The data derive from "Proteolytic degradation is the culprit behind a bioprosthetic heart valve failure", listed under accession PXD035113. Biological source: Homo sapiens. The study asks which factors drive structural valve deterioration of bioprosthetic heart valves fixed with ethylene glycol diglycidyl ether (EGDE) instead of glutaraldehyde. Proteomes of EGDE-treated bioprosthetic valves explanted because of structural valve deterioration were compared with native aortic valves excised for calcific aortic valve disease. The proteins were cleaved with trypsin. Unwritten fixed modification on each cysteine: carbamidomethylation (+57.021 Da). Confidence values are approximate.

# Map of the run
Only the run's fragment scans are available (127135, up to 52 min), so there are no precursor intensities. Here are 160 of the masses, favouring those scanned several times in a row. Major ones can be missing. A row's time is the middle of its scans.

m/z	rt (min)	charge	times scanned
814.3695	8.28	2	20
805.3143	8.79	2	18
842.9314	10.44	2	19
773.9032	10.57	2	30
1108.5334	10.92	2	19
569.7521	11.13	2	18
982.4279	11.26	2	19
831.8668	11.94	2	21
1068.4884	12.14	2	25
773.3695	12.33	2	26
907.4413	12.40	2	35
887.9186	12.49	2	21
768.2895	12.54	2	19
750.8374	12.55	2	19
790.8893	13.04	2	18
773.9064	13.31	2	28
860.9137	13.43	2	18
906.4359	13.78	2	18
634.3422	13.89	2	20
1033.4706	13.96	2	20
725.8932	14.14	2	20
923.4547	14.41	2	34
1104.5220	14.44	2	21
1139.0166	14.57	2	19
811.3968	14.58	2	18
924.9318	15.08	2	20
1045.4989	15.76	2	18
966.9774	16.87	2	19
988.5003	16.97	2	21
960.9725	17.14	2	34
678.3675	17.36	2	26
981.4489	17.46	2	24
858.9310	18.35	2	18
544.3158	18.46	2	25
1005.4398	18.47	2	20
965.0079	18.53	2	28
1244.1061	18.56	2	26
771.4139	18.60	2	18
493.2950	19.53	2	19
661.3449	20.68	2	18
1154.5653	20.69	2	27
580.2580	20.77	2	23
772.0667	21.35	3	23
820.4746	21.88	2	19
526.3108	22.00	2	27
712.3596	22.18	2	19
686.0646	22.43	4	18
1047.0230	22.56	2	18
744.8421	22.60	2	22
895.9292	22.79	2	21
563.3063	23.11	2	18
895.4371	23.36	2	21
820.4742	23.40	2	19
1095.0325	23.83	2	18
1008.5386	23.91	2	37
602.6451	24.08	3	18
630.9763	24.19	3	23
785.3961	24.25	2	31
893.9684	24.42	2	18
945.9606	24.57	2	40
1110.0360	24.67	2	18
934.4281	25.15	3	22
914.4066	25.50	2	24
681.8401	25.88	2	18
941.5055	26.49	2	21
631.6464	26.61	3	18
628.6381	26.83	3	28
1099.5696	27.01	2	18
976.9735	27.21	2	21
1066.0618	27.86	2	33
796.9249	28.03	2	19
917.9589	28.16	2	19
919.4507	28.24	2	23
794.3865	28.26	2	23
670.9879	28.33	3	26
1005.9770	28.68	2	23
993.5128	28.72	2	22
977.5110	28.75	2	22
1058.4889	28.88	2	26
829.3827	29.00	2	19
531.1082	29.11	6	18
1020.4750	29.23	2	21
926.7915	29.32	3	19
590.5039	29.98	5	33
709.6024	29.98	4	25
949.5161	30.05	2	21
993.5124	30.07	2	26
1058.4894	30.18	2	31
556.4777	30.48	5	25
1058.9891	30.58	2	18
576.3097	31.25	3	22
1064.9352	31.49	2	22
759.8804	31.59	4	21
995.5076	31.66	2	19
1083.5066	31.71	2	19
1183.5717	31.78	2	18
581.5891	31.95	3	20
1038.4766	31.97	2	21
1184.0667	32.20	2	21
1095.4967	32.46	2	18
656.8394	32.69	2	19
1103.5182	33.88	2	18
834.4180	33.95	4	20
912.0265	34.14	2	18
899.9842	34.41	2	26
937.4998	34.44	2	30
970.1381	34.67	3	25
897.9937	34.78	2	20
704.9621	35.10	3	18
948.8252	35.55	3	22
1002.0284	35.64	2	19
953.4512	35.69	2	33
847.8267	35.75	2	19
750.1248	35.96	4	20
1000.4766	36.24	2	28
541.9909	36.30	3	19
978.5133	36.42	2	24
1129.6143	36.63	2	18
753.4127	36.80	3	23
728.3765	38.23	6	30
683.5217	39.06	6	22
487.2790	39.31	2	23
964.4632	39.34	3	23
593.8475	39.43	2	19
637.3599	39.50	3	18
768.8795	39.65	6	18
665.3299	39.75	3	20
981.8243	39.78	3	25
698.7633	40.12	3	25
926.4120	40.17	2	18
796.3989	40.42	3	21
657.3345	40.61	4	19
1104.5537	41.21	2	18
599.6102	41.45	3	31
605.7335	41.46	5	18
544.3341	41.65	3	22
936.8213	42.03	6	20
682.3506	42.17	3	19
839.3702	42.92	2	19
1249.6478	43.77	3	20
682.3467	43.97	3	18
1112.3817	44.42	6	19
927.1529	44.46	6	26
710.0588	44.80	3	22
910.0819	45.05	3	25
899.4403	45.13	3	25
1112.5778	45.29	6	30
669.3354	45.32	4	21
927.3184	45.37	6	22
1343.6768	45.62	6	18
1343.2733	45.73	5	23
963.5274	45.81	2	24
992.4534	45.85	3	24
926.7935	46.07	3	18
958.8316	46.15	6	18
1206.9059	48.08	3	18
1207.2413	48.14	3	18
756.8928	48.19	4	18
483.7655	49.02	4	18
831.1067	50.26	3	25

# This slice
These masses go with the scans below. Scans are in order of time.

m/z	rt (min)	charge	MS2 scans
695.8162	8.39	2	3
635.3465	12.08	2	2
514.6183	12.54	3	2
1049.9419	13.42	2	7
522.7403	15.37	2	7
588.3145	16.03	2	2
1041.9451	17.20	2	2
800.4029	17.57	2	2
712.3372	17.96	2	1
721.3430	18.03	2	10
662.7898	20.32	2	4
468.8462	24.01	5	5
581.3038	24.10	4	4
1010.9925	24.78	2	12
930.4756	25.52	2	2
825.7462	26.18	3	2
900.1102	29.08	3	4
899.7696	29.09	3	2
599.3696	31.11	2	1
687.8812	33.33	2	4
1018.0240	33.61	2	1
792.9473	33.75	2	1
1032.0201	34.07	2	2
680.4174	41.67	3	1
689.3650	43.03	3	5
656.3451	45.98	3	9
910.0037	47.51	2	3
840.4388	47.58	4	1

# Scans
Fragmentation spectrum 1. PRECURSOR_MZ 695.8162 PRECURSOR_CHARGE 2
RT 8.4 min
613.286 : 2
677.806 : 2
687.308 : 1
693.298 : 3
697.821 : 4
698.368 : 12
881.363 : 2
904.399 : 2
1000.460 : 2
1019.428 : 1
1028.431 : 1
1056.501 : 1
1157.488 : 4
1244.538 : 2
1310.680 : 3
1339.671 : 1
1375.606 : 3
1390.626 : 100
Annotated peaks: 687.308 (precursor-NH3++), 693.298 (b6), 881.363 (b8), 1028.431 (b9), 1157.488 (b10), 1244.538 (b11), 1390.626 (precursor)
What it could be:
1. SYNRGDSTFESK	90%

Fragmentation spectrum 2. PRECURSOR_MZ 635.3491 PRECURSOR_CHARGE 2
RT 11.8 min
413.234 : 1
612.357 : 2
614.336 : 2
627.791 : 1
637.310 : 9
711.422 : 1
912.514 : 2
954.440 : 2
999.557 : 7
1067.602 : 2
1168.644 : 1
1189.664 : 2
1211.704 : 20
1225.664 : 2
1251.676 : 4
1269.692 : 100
Annotated peaks: 413.234 (y7++), 612.357 (y5), 711.422 (y6), 1067.602 (y9), 1168.644 (y10), 1269.692 (precursor)
What it could be:
1. TTLENVSPPRR	90%

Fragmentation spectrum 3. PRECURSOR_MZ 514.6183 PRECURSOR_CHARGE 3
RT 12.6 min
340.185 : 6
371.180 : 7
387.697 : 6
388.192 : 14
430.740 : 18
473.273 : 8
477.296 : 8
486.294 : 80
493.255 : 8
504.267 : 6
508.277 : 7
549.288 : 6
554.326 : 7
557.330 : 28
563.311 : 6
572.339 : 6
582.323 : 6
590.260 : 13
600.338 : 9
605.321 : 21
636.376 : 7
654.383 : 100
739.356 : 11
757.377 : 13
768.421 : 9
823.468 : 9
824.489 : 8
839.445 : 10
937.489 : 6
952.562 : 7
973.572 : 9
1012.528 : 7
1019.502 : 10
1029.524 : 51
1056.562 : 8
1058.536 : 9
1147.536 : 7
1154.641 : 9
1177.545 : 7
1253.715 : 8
Annotated peaks: 340.185 (PIE internal), 371.180 (b3-NH3), 388.192 (b7++), 486.294 (y4), 493.255 (b9++), 508.277 (PAPIE internal), 557.330 (y5), 590.260 (b5), 636.376 (y6-H2O), 654.383 (y6), 824.489 (y8), 1056.562 (b10), 1154.641 (y11), 1253.715 (y12)
What it could be:
1. CKVSN[+0.9840]KGLPAPIEK	98%

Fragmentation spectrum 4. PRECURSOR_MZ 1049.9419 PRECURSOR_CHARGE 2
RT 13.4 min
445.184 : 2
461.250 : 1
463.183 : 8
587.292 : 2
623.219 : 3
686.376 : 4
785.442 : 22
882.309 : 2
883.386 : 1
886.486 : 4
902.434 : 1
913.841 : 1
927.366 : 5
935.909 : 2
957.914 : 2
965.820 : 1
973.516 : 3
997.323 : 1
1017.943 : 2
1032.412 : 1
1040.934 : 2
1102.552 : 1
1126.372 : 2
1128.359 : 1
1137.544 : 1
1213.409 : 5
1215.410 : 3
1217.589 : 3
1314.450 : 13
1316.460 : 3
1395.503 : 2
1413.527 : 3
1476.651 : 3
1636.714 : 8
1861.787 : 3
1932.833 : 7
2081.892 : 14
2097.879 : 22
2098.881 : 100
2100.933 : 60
Annotated peaks: 445.184 (y4-H2O), 463.183 (y4), 587.292 (b5), 623.219 (y5), 686.376 (b6), 785.442 (b7), 882.309 (y8), 886.486 (b8), 927.366 (y17-NH3++), 973.516 (b9), 997.323 (y9), 1017.943 (precursor-CH4SO++), 1040.934 (precursor-H2O++), 1102.552 (b10), 1126.372 (y10), 1213.409 (y11), 1217.589 (b11), 1314.450 (y12), 1395.503 (y13-H2O), 1413.527 (y13), 1476.651 (b14), 1636.714 (b15), 2098.881 (precursor)
What it could be:
1. EVTKEVVTSEDGSDCPEAM[+15.9949]	85%
2. EVTKEVVTSEDGSDCP[+15.9949]EAM	15%

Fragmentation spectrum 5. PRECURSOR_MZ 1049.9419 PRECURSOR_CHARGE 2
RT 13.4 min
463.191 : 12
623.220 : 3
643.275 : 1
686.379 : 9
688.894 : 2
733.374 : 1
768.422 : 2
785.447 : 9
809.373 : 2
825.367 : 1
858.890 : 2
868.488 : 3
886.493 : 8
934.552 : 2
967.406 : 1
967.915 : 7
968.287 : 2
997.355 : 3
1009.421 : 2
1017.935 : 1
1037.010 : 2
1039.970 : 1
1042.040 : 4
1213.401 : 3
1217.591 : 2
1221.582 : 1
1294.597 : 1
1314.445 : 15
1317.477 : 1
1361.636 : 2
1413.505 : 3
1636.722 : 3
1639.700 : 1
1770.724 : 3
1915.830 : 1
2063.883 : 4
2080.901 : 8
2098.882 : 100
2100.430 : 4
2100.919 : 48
The same precursor as scan 4 and at about the same time. Recurring here: scan 4's b8, b11, b15, y4, y5, y11, y12 and y13.
Annotated peaks: 463.191 (y4), 623.220 (y5), 686.379 (b6), 768.422 (b7-NH3), 785.447 (b7), 868.488 (b8-H2O), 886.493 (b8), 967.406 (b18++), 1213.401 (y11), 1217.591 (b11), 1314.445 (y12), 1361.636 (b13), 1413.505 (y13), 1636.722 (b15), 1915.830 (b18-H2O), 2098.882 (precursor)
What it could be:
1. EVTKEVVTSEDGSDCPEAM[+15.9949]	80%
2. EVTKEVVTSEDGSDCP[+15.9949]EAM	10%

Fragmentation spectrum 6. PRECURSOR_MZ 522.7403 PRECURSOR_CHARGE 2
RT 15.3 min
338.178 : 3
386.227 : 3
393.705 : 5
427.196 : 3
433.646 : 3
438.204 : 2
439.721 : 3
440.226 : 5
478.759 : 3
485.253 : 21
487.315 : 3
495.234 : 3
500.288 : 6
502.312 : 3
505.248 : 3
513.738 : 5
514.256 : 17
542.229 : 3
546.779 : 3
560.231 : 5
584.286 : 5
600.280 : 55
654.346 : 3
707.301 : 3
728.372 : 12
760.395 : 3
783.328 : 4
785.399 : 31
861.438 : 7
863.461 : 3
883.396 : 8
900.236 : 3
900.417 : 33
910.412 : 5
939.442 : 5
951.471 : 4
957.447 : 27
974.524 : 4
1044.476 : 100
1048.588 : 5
Annotated peaks: 338.178 (y2), 427.196 (b5-H2O), 485.253 (y3), 513.738 (precursor-H2O++), 542.229 (b6-H2O), 560.231 (b6), 600.280 (y4), 707.301 (b7), 728.372 (y5), 785.399 (y6), 883.396 (y7-NH3), 900.417 (y7), 939.442 (y8-H2O), 957.447 (y8), 1044.476 (precursor)
What it could be:
1. SGDGKDFYR	99%

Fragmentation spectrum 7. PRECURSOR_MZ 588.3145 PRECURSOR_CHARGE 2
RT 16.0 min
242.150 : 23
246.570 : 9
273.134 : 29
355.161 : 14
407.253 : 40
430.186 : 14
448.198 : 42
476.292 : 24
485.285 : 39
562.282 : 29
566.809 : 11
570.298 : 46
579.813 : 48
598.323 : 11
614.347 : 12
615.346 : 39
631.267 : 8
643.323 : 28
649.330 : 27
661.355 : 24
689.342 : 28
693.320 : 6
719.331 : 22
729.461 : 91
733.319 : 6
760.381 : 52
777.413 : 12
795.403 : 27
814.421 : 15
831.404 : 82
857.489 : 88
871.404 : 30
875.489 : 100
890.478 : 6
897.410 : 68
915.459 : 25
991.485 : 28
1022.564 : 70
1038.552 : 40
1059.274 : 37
Annotated peaks: 273.134 (a2), 430.186 (b3-H2O), 448.198 (b3), 598.323 (y6-NH3), 615.346 (y6), 689.342 (b5), 760.381 (b6), 831.404 (b7), 857.489 (y8-H2O), 875.489 (y8), 1038.552 (y9)
What it could be:
1. HYFLQAATPK	99%

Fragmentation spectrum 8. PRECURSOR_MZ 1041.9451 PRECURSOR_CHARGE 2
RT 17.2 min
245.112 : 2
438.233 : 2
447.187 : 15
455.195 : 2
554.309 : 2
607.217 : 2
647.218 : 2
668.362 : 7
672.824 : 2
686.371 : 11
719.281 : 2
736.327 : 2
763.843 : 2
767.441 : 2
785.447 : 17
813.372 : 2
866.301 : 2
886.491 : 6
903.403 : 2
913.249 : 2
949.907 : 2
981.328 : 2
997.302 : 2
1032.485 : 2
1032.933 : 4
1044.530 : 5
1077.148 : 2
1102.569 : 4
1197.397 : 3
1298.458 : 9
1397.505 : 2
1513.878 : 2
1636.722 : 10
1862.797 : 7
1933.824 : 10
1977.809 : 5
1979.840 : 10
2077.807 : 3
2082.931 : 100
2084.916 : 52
Compared with scan 4, this peptide measures about 15.99 Da lighter. Shared peaks include that scan's b6, b7, b8, b10 and b15. Shifted by that mass: that scan's y4 to 447.187, y5 to 607.217, y8 to 866.301, y9 to 981.328, y11 to 1197.397.
Annotated peaks: 447.187 (y4), 607.217 (y5), 668.362 (b6-H2O), 672.824 (b13-NH3++), 686.371 (b6), 767.441 (b7-H2O), 785.447 (b7), 866.301 (y8), 886.491 (b8), 981.328 (y9), 1032.933 (precursor-H2O++), 1102.569 (b10), 1197.397 (y11), 1298.458 (y12), 1397.505 (y13), 1636.722 (b15), 1862.797 (b17), 1933.824 (b18)
What it could be:
1. EVTKEVVTSEDGSDCPEAM	99%

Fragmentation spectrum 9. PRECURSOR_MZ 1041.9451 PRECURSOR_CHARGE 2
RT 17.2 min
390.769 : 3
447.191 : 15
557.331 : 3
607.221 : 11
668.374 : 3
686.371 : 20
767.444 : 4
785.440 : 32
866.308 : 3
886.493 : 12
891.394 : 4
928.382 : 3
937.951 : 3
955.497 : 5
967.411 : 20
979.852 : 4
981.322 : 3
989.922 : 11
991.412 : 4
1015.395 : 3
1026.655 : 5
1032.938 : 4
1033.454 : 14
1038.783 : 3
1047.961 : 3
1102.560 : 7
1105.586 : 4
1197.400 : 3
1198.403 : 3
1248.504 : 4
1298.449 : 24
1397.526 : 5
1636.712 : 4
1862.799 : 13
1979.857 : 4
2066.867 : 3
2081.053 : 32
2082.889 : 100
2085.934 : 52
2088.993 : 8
The same precursor as scan 8 and at about the same time. Shared peaks include that scan's b17, y4, y5, y8, y9, y11, y12 and y13.
Annotated peaks: 447.191 (y4), 607.221 (y5), 686.371 (b6), 785.440 (b7), 866.308 (y8), 886.493 (b8), 955.497 (b9-H2O), 967.411 (b18++), 981.322 (y9), 1032.938 (precursor-H2O++), 1102.560 (b10), 1197.400 (y11), 1198.403 (y11 isotope), 1298.449 (y12), 1397.526 (y13), 1636.712 (b15), 1862.799 (b17), 2082.889 (precursor)
What it could be:
1. EVTKEVVTSEDGSDCPEAM	99%

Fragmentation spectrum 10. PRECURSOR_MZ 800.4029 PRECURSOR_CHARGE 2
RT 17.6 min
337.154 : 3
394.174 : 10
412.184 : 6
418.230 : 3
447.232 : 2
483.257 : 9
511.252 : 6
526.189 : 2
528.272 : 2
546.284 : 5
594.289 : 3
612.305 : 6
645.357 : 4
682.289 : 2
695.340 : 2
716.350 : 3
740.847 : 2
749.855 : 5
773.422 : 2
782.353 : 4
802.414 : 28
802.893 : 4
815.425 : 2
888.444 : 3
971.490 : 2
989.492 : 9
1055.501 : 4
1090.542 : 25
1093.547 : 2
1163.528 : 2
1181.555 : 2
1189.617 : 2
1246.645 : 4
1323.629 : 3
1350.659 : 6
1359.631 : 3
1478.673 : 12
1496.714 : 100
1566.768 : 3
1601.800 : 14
Annotated peaks: 337.154 (b4-NH3), 394.174 (b5-NH3), 418.230 (y4), 528.272 (y5-H2O), 546.284 (y5), 594.289 (b7-NH3), 645.357 (y6), 695.340 (b8-NH3), 773.422 (y7), 888.444 (y8), 971.490 (y9-H2O), 989.492 (y9), 1090.542 (y10), 1189.617 (y11), 1246.645 (y12)
What it could be:
1. QVGS[-18.0106]GVTTDQVQAEAK	85%

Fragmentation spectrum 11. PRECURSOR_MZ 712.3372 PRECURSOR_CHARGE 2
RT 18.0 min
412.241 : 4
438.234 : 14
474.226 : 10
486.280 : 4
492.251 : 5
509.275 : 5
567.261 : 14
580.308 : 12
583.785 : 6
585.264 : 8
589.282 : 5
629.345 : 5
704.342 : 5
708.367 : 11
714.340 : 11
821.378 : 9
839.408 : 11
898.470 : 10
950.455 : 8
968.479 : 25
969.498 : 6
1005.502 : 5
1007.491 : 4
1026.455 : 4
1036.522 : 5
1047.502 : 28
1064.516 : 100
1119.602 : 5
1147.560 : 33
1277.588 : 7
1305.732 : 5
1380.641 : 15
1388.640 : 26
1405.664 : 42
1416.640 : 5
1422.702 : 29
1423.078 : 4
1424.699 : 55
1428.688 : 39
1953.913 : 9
Annotated peaks: 438.234 (y3), 509.275 (y4), 567.261 (b5-H2O), 580.308 (y5), 585.264 (b5), 708.367 (y6), 839.408 (y7), 1047.502 (y9-NH3), 1064.516 (y9), 1147.560 (y10), 1277.588 (y11-NH3)
What it could be:
1. EFT[-18.0106]PQMQAAYQK	85%
2. E[-18.0106]FTPQMQAAYQK	5%

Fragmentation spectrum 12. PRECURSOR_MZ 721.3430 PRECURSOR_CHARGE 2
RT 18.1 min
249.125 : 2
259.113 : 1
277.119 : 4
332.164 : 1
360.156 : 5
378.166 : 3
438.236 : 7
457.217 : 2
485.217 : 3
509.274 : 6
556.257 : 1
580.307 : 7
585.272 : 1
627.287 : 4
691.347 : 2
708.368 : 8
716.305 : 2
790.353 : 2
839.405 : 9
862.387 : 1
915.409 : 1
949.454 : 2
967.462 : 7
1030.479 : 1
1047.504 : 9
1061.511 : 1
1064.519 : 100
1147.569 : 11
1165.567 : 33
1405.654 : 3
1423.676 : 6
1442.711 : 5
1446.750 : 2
Compared with scan 11, the neutral mass is about 18.01 Da heavier. The peaks in common include that scan's y3, y4, y5, y6, y7 and y9. Moved by the same mass: that scan's y10 to 1165.567.
Annotated peaks: 249.125 (a2), 277.119 (b2), 360.156 (b3-H2O), 378.166 (b3), 438.236 (y3), 457.217 (b4-H2O), 485.217 (PQMQ internal), 509.274 (y4), 556.257 (PQMQA internal), 580.307 (y5), 585.272 (b5-H2O), 691.347 (y6-NH3), 708.368 (y6), 716.305 (b6-H2O), 839.405 (y7), 862.387 (b7), 915.409 (b8-H2O), 967.462 (y8), 1047.504 (y9-NH3), 1064.519 (y9), 1147.569 (y10-H2O), 1165.567 (y10)
What it could be:
1. EFTPQMQAAYQK	99%

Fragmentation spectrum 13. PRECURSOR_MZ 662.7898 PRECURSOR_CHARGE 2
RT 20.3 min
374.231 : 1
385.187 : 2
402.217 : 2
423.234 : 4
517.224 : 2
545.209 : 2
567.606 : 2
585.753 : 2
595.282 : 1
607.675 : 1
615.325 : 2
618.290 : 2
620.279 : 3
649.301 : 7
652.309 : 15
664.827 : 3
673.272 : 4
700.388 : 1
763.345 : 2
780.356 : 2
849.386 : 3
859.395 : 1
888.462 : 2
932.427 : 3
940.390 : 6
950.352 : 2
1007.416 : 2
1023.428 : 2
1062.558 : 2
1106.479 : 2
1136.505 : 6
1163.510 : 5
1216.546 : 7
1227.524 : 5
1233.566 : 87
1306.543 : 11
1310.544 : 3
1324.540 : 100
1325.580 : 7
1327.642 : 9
Annotated peaks: 423.234 (y3), 545.209 (b4), 595.282 (y5), 652.309 (y6), 673.272 (b5), 763.345 (y7-NH3), 780.356 (y7)
What it could be:
1. DFM[+15.9949]IQGGDFTR with a sodium ion in place of a proton (+21.982 Da) (unlocalised)	35%

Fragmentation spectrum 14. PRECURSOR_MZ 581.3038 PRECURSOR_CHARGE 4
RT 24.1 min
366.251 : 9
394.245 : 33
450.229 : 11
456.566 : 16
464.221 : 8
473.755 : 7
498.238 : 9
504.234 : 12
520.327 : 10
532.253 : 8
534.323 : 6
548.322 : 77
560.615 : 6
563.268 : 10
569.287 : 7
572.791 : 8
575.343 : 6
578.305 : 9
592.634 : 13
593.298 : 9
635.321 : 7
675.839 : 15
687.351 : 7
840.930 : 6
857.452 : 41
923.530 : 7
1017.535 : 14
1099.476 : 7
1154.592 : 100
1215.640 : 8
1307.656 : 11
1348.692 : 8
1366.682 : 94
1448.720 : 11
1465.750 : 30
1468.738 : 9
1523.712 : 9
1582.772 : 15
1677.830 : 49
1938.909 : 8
Annotated peaks: none
What it could be: none found

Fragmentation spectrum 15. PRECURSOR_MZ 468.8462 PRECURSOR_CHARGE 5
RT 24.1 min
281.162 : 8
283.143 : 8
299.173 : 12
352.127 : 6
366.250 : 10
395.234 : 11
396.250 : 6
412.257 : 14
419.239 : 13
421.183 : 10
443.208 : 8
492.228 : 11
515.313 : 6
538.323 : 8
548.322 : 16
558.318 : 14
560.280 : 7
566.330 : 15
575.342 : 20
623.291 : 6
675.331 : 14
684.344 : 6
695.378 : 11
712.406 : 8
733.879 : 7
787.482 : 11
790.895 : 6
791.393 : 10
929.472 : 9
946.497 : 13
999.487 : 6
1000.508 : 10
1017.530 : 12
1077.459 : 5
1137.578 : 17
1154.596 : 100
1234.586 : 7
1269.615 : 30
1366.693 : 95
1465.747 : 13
Annotated peaks: 281.162 (b3-H2O), 299.173 (b3), 395.234 (b4-NH3), 412.257 (b4), 421.183 (PDHA internal), 443.208 (HAAY internal), 548.322 (b6-H2O), 558.318 (y4-NH3), 566.330 (b6), 575.342 (y4), 675.331 (y11-NH3++), 695.378 (y5-NH3), 712.406 (y5), 790.895 (y13++), 791.393 (y13++ isotope), 929.472 (y7-NH3), 946.497 (y7), 1000.508 (y8-NH3), 1017.530 (y8), 1137.578 (y9-NH3), 1154.596 (y9), 1269.615 (y10), 1366.693 (y11), 1465.747 (b15)
What it could be:
1. QLGLPGPPDVPDHAAYHPFRR	99%

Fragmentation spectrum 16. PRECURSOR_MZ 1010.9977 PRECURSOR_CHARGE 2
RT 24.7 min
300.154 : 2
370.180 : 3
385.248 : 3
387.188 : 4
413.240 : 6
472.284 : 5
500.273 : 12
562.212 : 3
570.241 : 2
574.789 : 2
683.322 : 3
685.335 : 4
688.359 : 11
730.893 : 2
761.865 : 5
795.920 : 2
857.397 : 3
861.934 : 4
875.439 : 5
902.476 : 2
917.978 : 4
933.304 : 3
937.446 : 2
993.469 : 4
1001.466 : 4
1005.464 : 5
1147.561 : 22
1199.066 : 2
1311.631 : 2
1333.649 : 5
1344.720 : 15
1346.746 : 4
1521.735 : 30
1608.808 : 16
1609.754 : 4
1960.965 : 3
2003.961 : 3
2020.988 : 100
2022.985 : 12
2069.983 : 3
Annotated peaks: 300.154 (b3), 385.248 (a4), 413.240 (b4), 500.273 (b5), 688.359 (y6), 857.397 (b8-NH3), 917.978 (y16++), 1147.561 (y10), 1333.649 (b12), 1521.735 (y13), 2020.988 (precursor)
What it could be:
1. GEILSPNYPQAYPSEVEK	90%

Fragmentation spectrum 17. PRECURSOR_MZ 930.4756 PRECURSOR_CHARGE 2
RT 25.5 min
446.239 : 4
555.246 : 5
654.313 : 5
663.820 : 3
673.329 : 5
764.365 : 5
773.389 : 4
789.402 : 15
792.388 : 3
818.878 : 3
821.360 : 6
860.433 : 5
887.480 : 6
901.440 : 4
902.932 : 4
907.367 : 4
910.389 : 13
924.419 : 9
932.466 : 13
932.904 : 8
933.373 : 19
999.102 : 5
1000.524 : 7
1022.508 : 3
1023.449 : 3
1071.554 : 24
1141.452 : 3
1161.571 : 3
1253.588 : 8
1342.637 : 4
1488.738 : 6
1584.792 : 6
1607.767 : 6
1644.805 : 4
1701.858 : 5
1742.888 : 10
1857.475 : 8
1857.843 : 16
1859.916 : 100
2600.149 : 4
Annotated peaks: 764.365 (b15-NH3++), 773.389 (b7), 789.402 (y8), 860.433 (y9), 1000.524 (b9), 1071.554 (b10), 1701.858 (y16), 1742.888 (b17)
What it could be:
1. TGPM[+15.9949]KEINLAPDSSSVVV	65%
2. TGP[+15.9949]MKEINLAPDSSSVVV	20%

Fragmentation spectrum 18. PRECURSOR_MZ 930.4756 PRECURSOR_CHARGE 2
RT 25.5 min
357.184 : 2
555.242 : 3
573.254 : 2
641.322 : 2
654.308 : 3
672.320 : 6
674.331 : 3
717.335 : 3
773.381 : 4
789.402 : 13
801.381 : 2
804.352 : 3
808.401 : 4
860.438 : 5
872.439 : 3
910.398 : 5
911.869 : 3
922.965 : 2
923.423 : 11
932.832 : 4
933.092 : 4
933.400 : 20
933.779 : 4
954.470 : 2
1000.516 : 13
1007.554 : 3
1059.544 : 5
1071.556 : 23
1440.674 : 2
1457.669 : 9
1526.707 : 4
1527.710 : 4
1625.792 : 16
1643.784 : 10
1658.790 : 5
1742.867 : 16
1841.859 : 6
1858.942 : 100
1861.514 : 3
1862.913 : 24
Annotated peaks: 573.254 (PDSSSV internal), 674.331 (y7-H2O), 773.381 (b7), 789.402 (y8), 860.438 (y9), 1000.516 (b9), 1007.554 (b10-CH4SO), 1071.556 (b10), 1440.674 (b14-NH3), 1526.707 (b15-H2O), 1527.710 (b15-NH3), 1625.792 (b16-H2O), 1643.784 (b16), 1742.867 (b17)
What it could be:
1. TGPM[+15.9949]KEINLAPDSSSVVV	70%
2. TGP[+15.9949]MKEINLAPDSSSVVV	20%

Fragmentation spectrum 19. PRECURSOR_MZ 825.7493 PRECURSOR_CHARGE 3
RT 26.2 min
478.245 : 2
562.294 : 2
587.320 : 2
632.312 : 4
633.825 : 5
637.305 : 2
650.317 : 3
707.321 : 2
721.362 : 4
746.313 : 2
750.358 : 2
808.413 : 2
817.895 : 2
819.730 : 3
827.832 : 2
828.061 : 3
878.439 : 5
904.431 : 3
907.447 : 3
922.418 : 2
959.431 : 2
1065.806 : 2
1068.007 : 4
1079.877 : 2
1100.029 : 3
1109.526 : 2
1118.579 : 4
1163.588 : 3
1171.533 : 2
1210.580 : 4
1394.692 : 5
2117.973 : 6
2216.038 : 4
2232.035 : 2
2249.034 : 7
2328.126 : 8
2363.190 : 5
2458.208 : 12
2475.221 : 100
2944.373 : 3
Annotated peaks: 632.312 (b6-H2O), 650.317 (b6), 721.362 (b7), 750.358 (y20+++), 819.730 (precursor-H2O+++), 904.431 (y16-H2O++), 959.431 (b17++), 1068.007 (y19++), 1118.579 (y10), 1210.580 (b11), 1394.692 (y12), 2117.973 (y19-NH3), 2216.038 (b20), 2232.035 (y20-NH3), 2249.034 (y20), 2475.221 (precursor)
What it could be:
1. ILNN[+0.9840]GHAFNVEFDDSQDKAVLK	85%

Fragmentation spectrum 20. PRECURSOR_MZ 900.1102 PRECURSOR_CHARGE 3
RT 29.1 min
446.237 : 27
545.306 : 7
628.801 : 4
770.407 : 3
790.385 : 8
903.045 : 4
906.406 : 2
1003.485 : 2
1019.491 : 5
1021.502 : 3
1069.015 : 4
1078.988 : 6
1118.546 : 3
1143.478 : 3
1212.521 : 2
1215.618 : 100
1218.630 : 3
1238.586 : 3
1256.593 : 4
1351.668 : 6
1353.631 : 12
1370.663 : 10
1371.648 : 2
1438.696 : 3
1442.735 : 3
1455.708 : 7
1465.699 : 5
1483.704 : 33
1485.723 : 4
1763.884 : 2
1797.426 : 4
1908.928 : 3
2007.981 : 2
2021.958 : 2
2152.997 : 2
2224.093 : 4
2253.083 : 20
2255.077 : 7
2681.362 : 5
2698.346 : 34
Annotated peaks: 446.237 (y4), 545.306 (y5), 628.801 (b11++), 790.385 (y7), 1003.485 (b18-NH3++), 1019.491 (y9), 1069.015 (b19-NH3++), 1118.546 (y10), 1143.478 (b10), 1215.618 (y11), 1238.586 (b11-H2O), 1256.593 (b11), 1442.735 (y13), 1455.708 (a13), 1465.699 (b13-H2O), 1483.704 (b13), 1908.928 (b17), 2253.083 (b20)
What it could be:
1. EKFSDASYQSINIPVTQNMVPSSR	90%

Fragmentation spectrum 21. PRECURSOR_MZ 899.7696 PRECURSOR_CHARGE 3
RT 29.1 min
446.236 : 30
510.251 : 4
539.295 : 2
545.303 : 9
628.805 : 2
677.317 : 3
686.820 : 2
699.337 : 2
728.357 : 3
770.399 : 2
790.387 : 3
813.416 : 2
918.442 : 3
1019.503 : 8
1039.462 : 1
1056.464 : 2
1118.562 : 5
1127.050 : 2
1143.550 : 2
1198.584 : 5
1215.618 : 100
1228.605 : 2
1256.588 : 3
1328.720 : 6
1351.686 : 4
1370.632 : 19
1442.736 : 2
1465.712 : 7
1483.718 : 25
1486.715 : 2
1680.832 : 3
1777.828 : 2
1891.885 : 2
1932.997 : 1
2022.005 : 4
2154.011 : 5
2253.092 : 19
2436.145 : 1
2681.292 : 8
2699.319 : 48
Annotated peaks: 446.236 (y4), 545.303 (y5), 628.805 (b11++), 790.387 (y7), 1056.464 (b9), 1256.588 (b11), 1370.632 (b12), 1465.712 (b13-H2O), 1483.718 (b13), 2436.145 (b22)
What it could be:
1. EKFSDASYQSINIP[+15.9949]VTQ[-17.0265]NMVPSSR	25%
2. EKFSDASYQSINIPVTQN[-17.0265]M[+15.9949]VPSSR	10%
3. EKFSDASYQSINIPVTQ[-17.0265]NM[+15.9949]VPSSR	5%

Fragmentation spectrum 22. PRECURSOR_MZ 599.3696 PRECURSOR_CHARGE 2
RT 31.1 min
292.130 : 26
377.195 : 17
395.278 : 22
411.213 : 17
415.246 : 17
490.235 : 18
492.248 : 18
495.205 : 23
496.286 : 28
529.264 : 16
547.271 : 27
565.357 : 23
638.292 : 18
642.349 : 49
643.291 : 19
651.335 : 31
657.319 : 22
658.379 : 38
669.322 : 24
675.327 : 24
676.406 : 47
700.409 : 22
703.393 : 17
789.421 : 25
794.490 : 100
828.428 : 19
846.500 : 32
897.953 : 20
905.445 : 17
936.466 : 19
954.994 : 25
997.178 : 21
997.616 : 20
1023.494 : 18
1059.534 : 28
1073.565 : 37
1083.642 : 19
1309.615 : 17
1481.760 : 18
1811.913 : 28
Annotated peaks: 658.379 (y6), 997.616 (y9)
What it could be:
1. SILLLGVAHFK	45%

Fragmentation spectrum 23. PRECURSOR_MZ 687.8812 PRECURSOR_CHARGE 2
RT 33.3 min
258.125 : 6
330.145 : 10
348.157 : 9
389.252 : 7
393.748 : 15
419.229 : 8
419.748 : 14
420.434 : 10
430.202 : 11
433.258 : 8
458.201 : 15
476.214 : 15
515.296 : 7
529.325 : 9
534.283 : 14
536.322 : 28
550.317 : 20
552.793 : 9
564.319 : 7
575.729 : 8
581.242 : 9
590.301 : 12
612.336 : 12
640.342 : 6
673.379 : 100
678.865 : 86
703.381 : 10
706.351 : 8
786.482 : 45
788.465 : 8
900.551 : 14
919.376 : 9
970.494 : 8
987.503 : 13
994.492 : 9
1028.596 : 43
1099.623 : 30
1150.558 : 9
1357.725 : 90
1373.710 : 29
Annotated peaks: 258.125 (b2-H2O), 330.145 (b3-NH3), 348.157 (FAE internal), 389.252 (y3), 458.201 (b4-H2O), 476.214 (b4), 536.322 (y4), 550.317 (y9++), 673.379 (y5), 1028.596 (y8), 1099.623 (y9)
What it could be:
1. QFAEILHFTLR	99%

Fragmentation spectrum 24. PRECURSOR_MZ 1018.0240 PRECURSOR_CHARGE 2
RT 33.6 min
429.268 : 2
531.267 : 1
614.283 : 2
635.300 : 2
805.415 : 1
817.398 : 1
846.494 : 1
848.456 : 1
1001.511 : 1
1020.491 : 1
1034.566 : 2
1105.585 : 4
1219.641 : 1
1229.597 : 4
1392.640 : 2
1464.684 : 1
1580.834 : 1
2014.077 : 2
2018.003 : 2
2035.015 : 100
Annotated peaks: 614.283 (b7-NH3), 817.398 (b8), 848.456 (y7), 1001.511 (b10), 1105.585 (y9)
What it could be:
1. ASQGISSWLAWYQQKPGK	60%

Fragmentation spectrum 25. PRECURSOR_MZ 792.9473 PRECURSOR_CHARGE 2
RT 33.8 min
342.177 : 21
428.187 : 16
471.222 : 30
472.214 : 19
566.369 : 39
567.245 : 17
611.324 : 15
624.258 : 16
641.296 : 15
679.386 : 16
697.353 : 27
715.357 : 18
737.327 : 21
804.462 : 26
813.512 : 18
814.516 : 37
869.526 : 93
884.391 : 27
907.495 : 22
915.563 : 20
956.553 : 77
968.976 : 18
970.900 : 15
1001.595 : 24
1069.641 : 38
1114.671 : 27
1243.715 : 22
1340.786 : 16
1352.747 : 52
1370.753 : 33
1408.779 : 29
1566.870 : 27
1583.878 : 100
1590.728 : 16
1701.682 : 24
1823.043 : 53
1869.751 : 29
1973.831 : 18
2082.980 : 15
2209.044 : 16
Annotated peaks: 342.177 (b3), 471.222 (b4), 813.512 (y7), 1001.595 (y9), 1114.671 (y10), 1243.715 (y11), 1352.747 (b12)
What it could be:
1. NNLELSTPLKIETI	90%

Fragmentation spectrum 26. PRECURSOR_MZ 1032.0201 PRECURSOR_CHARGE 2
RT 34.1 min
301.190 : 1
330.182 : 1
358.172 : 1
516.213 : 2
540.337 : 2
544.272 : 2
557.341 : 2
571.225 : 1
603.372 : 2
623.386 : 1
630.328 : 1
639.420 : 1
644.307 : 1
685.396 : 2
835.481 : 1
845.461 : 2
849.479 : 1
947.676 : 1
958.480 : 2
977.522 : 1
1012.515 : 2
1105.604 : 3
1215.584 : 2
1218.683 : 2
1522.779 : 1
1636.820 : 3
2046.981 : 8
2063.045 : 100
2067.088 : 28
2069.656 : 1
Annotated peaks: 301.190 (y3), 544.272 (b6), 557.341 (y5), 685.396 (y6), 958.480 (b9), 1215.584 (b11), 1218.683 (y10), 2063.045 (precursor)
What it could be:
1. ASQGISS[+27.9949]WLAWYQQKPGK	30%

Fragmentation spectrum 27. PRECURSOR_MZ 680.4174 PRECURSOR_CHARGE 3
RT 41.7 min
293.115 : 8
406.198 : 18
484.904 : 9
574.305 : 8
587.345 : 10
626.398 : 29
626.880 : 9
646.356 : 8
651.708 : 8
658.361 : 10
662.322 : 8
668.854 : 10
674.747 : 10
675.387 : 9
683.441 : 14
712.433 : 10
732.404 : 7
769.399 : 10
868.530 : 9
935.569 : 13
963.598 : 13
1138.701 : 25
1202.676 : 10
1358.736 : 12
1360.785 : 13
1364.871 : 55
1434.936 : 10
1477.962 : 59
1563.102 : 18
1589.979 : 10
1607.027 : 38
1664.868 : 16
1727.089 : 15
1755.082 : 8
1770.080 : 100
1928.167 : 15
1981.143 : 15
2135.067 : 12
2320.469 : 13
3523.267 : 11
Annotated peaks: 293.115 (YE internal), 406.198 (YEL internal), 626.398 (y10++), 674.747 (precursor-NH3+++), 712.433 (y6), 868.530 (y7), 963.598 (y16++), 1138.701 (y9), 1364.871 (y11), 1477.962 (y12), 1589.979 (y13-NH3), 1607.027 (y13), 1770.080 (y14)
What it could be:
1. LGVYELLLK[+43.0058]VRPQQLVK	90%

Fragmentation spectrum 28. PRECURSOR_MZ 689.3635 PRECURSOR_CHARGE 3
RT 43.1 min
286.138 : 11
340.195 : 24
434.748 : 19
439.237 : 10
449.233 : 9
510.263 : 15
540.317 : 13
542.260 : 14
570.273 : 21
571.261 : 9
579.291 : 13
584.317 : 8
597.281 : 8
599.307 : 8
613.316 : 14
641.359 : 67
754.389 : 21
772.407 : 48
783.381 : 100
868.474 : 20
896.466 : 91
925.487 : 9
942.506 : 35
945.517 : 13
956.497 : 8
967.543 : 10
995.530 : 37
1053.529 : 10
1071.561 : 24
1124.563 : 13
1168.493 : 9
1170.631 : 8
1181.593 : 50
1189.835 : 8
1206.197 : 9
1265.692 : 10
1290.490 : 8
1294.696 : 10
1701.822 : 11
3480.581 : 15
Annotated peaks: 340.195 (y3), 540.317 (y5), 579.291 (b5), 641.359 (y6), 754.389 (y7-H2O), 772.407 (y7), 783.381 (b7), 868.474 (a8), 896.466 (b8), 942.506 (y9), 967.543 (a9), 995.530 (b9), 1053.529 (y10-H2O), 1071.561 (y10), 1124.563 (b10), 1170.631 (y11), 1181.593 (b11), 1265.692 (y12-H2O), 1294.696 (b12)
What it could be:
1. VIHDNFGIVEGLMTTVHAI	99%

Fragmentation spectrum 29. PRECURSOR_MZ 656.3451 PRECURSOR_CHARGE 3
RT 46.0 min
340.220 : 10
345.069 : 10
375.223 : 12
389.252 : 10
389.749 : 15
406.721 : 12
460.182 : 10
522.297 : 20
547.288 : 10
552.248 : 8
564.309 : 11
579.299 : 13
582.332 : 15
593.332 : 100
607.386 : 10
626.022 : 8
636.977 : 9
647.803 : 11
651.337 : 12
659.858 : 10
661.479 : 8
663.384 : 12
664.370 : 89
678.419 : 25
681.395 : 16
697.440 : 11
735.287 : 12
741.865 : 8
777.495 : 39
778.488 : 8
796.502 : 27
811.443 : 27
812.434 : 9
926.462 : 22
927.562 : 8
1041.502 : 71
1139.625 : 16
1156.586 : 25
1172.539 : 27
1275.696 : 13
Annotated peaks: 375.223 (y3), 522.297 (y4), 593.332 (y5), 664.370 (y6), 811.443 (y7), 1156.586 (b9)
What it could be:
1. EQIKCLNNRFAAFIDK	90%

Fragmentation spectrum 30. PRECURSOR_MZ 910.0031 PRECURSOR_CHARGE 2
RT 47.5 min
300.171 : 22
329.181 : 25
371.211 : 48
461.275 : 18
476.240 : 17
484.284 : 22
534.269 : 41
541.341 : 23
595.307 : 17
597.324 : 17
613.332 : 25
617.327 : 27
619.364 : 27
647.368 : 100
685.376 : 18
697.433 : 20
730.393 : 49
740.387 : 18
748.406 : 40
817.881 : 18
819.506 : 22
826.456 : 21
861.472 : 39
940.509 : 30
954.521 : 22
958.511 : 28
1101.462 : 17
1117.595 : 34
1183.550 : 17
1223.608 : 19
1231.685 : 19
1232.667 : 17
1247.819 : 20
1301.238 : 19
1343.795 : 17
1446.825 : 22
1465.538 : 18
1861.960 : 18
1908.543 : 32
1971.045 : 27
Annotated peaks: 300.171 (b2), 329.181 (y3-H2O), 371.211 (b3), 476.240 (y4), 534.269 (b4), 619.364 (a5), 647.368 (b5), 685.376 (y6-NH3), 730.393 (b6-H2O), 748.406 (b6), 861.472 (b7), 940.509 (y8-H2O), 958.511 (y8), 1117.595 (b9), 1343.795 (b11)
What it could be:
1. LWAYLTIQQLLEQTV	99%

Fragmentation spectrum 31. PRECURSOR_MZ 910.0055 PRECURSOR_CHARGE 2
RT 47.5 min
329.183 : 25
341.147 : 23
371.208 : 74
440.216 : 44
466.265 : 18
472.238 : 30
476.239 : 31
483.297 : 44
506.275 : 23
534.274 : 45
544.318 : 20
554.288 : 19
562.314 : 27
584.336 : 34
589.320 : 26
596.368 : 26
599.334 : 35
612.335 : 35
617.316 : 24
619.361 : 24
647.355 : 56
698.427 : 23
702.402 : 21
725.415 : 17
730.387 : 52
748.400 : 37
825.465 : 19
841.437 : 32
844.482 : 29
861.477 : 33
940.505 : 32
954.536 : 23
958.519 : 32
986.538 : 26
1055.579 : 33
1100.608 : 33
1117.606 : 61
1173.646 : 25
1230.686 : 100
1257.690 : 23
Same precursor as scan 30 and at about the same time. Shared peaks include scan 30's b3, b4, b5, b6, b7, b9, y4 and y8.
Annotated peaks: 329.183 (y3-H2O), 371.208 (b3), 472.238 (LEQT internal), 476.239 (y4), 506.275 (a4), 534.274 (b4), 589.320 (y5), 619.361 (a5), 647.355 (b5), 702.402 (y6), 730.387 (b6-H2O), 748.400 (b6), 861.477 (b7), 940.505 (y8-H2O), 958.519 (y8), 1117.606 (b9), 1230.686 (b10)
What it could be:
1. LWAYLTIQQLLEQTV	99%

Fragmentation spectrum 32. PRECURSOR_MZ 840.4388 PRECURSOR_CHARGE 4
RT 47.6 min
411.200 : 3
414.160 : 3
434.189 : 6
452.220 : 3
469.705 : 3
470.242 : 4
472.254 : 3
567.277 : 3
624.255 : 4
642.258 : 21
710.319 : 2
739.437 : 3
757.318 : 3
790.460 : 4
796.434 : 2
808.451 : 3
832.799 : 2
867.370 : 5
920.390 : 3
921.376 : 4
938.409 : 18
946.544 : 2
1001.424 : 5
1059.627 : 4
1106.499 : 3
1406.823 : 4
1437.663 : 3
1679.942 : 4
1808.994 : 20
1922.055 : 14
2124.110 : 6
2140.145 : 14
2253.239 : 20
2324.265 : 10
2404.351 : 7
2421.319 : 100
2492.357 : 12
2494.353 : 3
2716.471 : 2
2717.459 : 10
Annotated peaks: 414.160 (b4), 452.220 (y4-H2O), 470.242 (y4), 624.255 (b6-H2O), 642.258 (b6), 739.437 (y13++), 867.370 (b8), 920.390 (b9-H2O), 921.376 (b9-NH3), 938.409 (b9), 946.544 (y8), 1059.627 (y9), 1106.499 (b11), 1406.823 (y12), 1437.663 (b13), 1679.942 (y15), 1808.994 (y16), 1922.055 (y17), 2140.145 (y18), 2253.239 (y19), 2324.265 (y20), 2421.319 (y21), 2492.357 (y22), 2717.459 (y24)
What it could be:
1. NPSDPMPQAPALW[+31.9898]IETTAYALLHLLLHEGK	85%

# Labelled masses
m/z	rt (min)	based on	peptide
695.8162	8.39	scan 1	SYNRGDSTFESK
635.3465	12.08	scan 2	TTLENVSPPRR
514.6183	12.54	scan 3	CKVSN[+0.9840]KGLPAPIEK
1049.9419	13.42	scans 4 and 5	EVTKEVVTSEDGSDCPEAM[+15.9949] (site uncertain)
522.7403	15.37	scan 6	SGDGKDFYR
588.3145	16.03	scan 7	HYFLQAATPK
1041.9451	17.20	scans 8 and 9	EVTKEVVTSEDGSDCPEAM
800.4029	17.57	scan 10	QVGS[-18.0106]GVTTDQVQAEAK
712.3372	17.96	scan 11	EFT[-18.0106]PQMQAAYQK (site uncertain)
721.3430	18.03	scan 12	EFTPQMQAAYQK
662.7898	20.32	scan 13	DFM[+15.9949]IQGGDFTR, carrying a sodium ion in place of a proton (+21.982 Da) at an undetermined site (only a guess)
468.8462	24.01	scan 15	QLGLPGPPDVPDHAAYHPFRR
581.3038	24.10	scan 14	unlabelled
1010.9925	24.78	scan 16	GEILSPNYPQAYPSEVEK
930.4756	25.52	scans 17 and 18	TGPM[+15.9949]KEINLAPDSSSVVV (site uncertain)
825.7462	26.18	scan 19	ILNN[+0.9840]GHAFNVEFDDSQDKAVLK
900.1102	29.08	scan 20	EKFSDASYQSINIPVTQNMVPSSR
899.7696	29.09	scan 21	EKFSDASYQSINIP[+15.9949]VTQ[-17.0265]NMVPSSR (only a guess)
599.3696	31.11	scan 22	SILLLGVAHFK (only a guess)
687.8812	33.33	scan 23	QFAEILHFTLR
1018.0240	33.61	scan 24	ASQGISSWLAWYQQKPGK (uncertain)
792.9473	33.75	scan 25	NNLELSTPLKIETI
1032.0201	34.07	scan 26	ASQGISS[+27.9949]WLAWYQQKPGK (only a guess)
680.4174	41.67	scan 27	LGVYELLLK[+43.0058]VRPQQLVK
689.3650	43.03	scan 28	VIHDNFGIVEGLMTTVHAI
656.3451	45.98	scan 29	EQIKCLNNRFAAFIDK
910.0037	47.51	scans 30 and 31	LWAYLTIQQLLEQTV
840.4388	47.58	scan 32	NPSDPMPQAPALW[+31.9898]IETTAYALLHLLLHEGK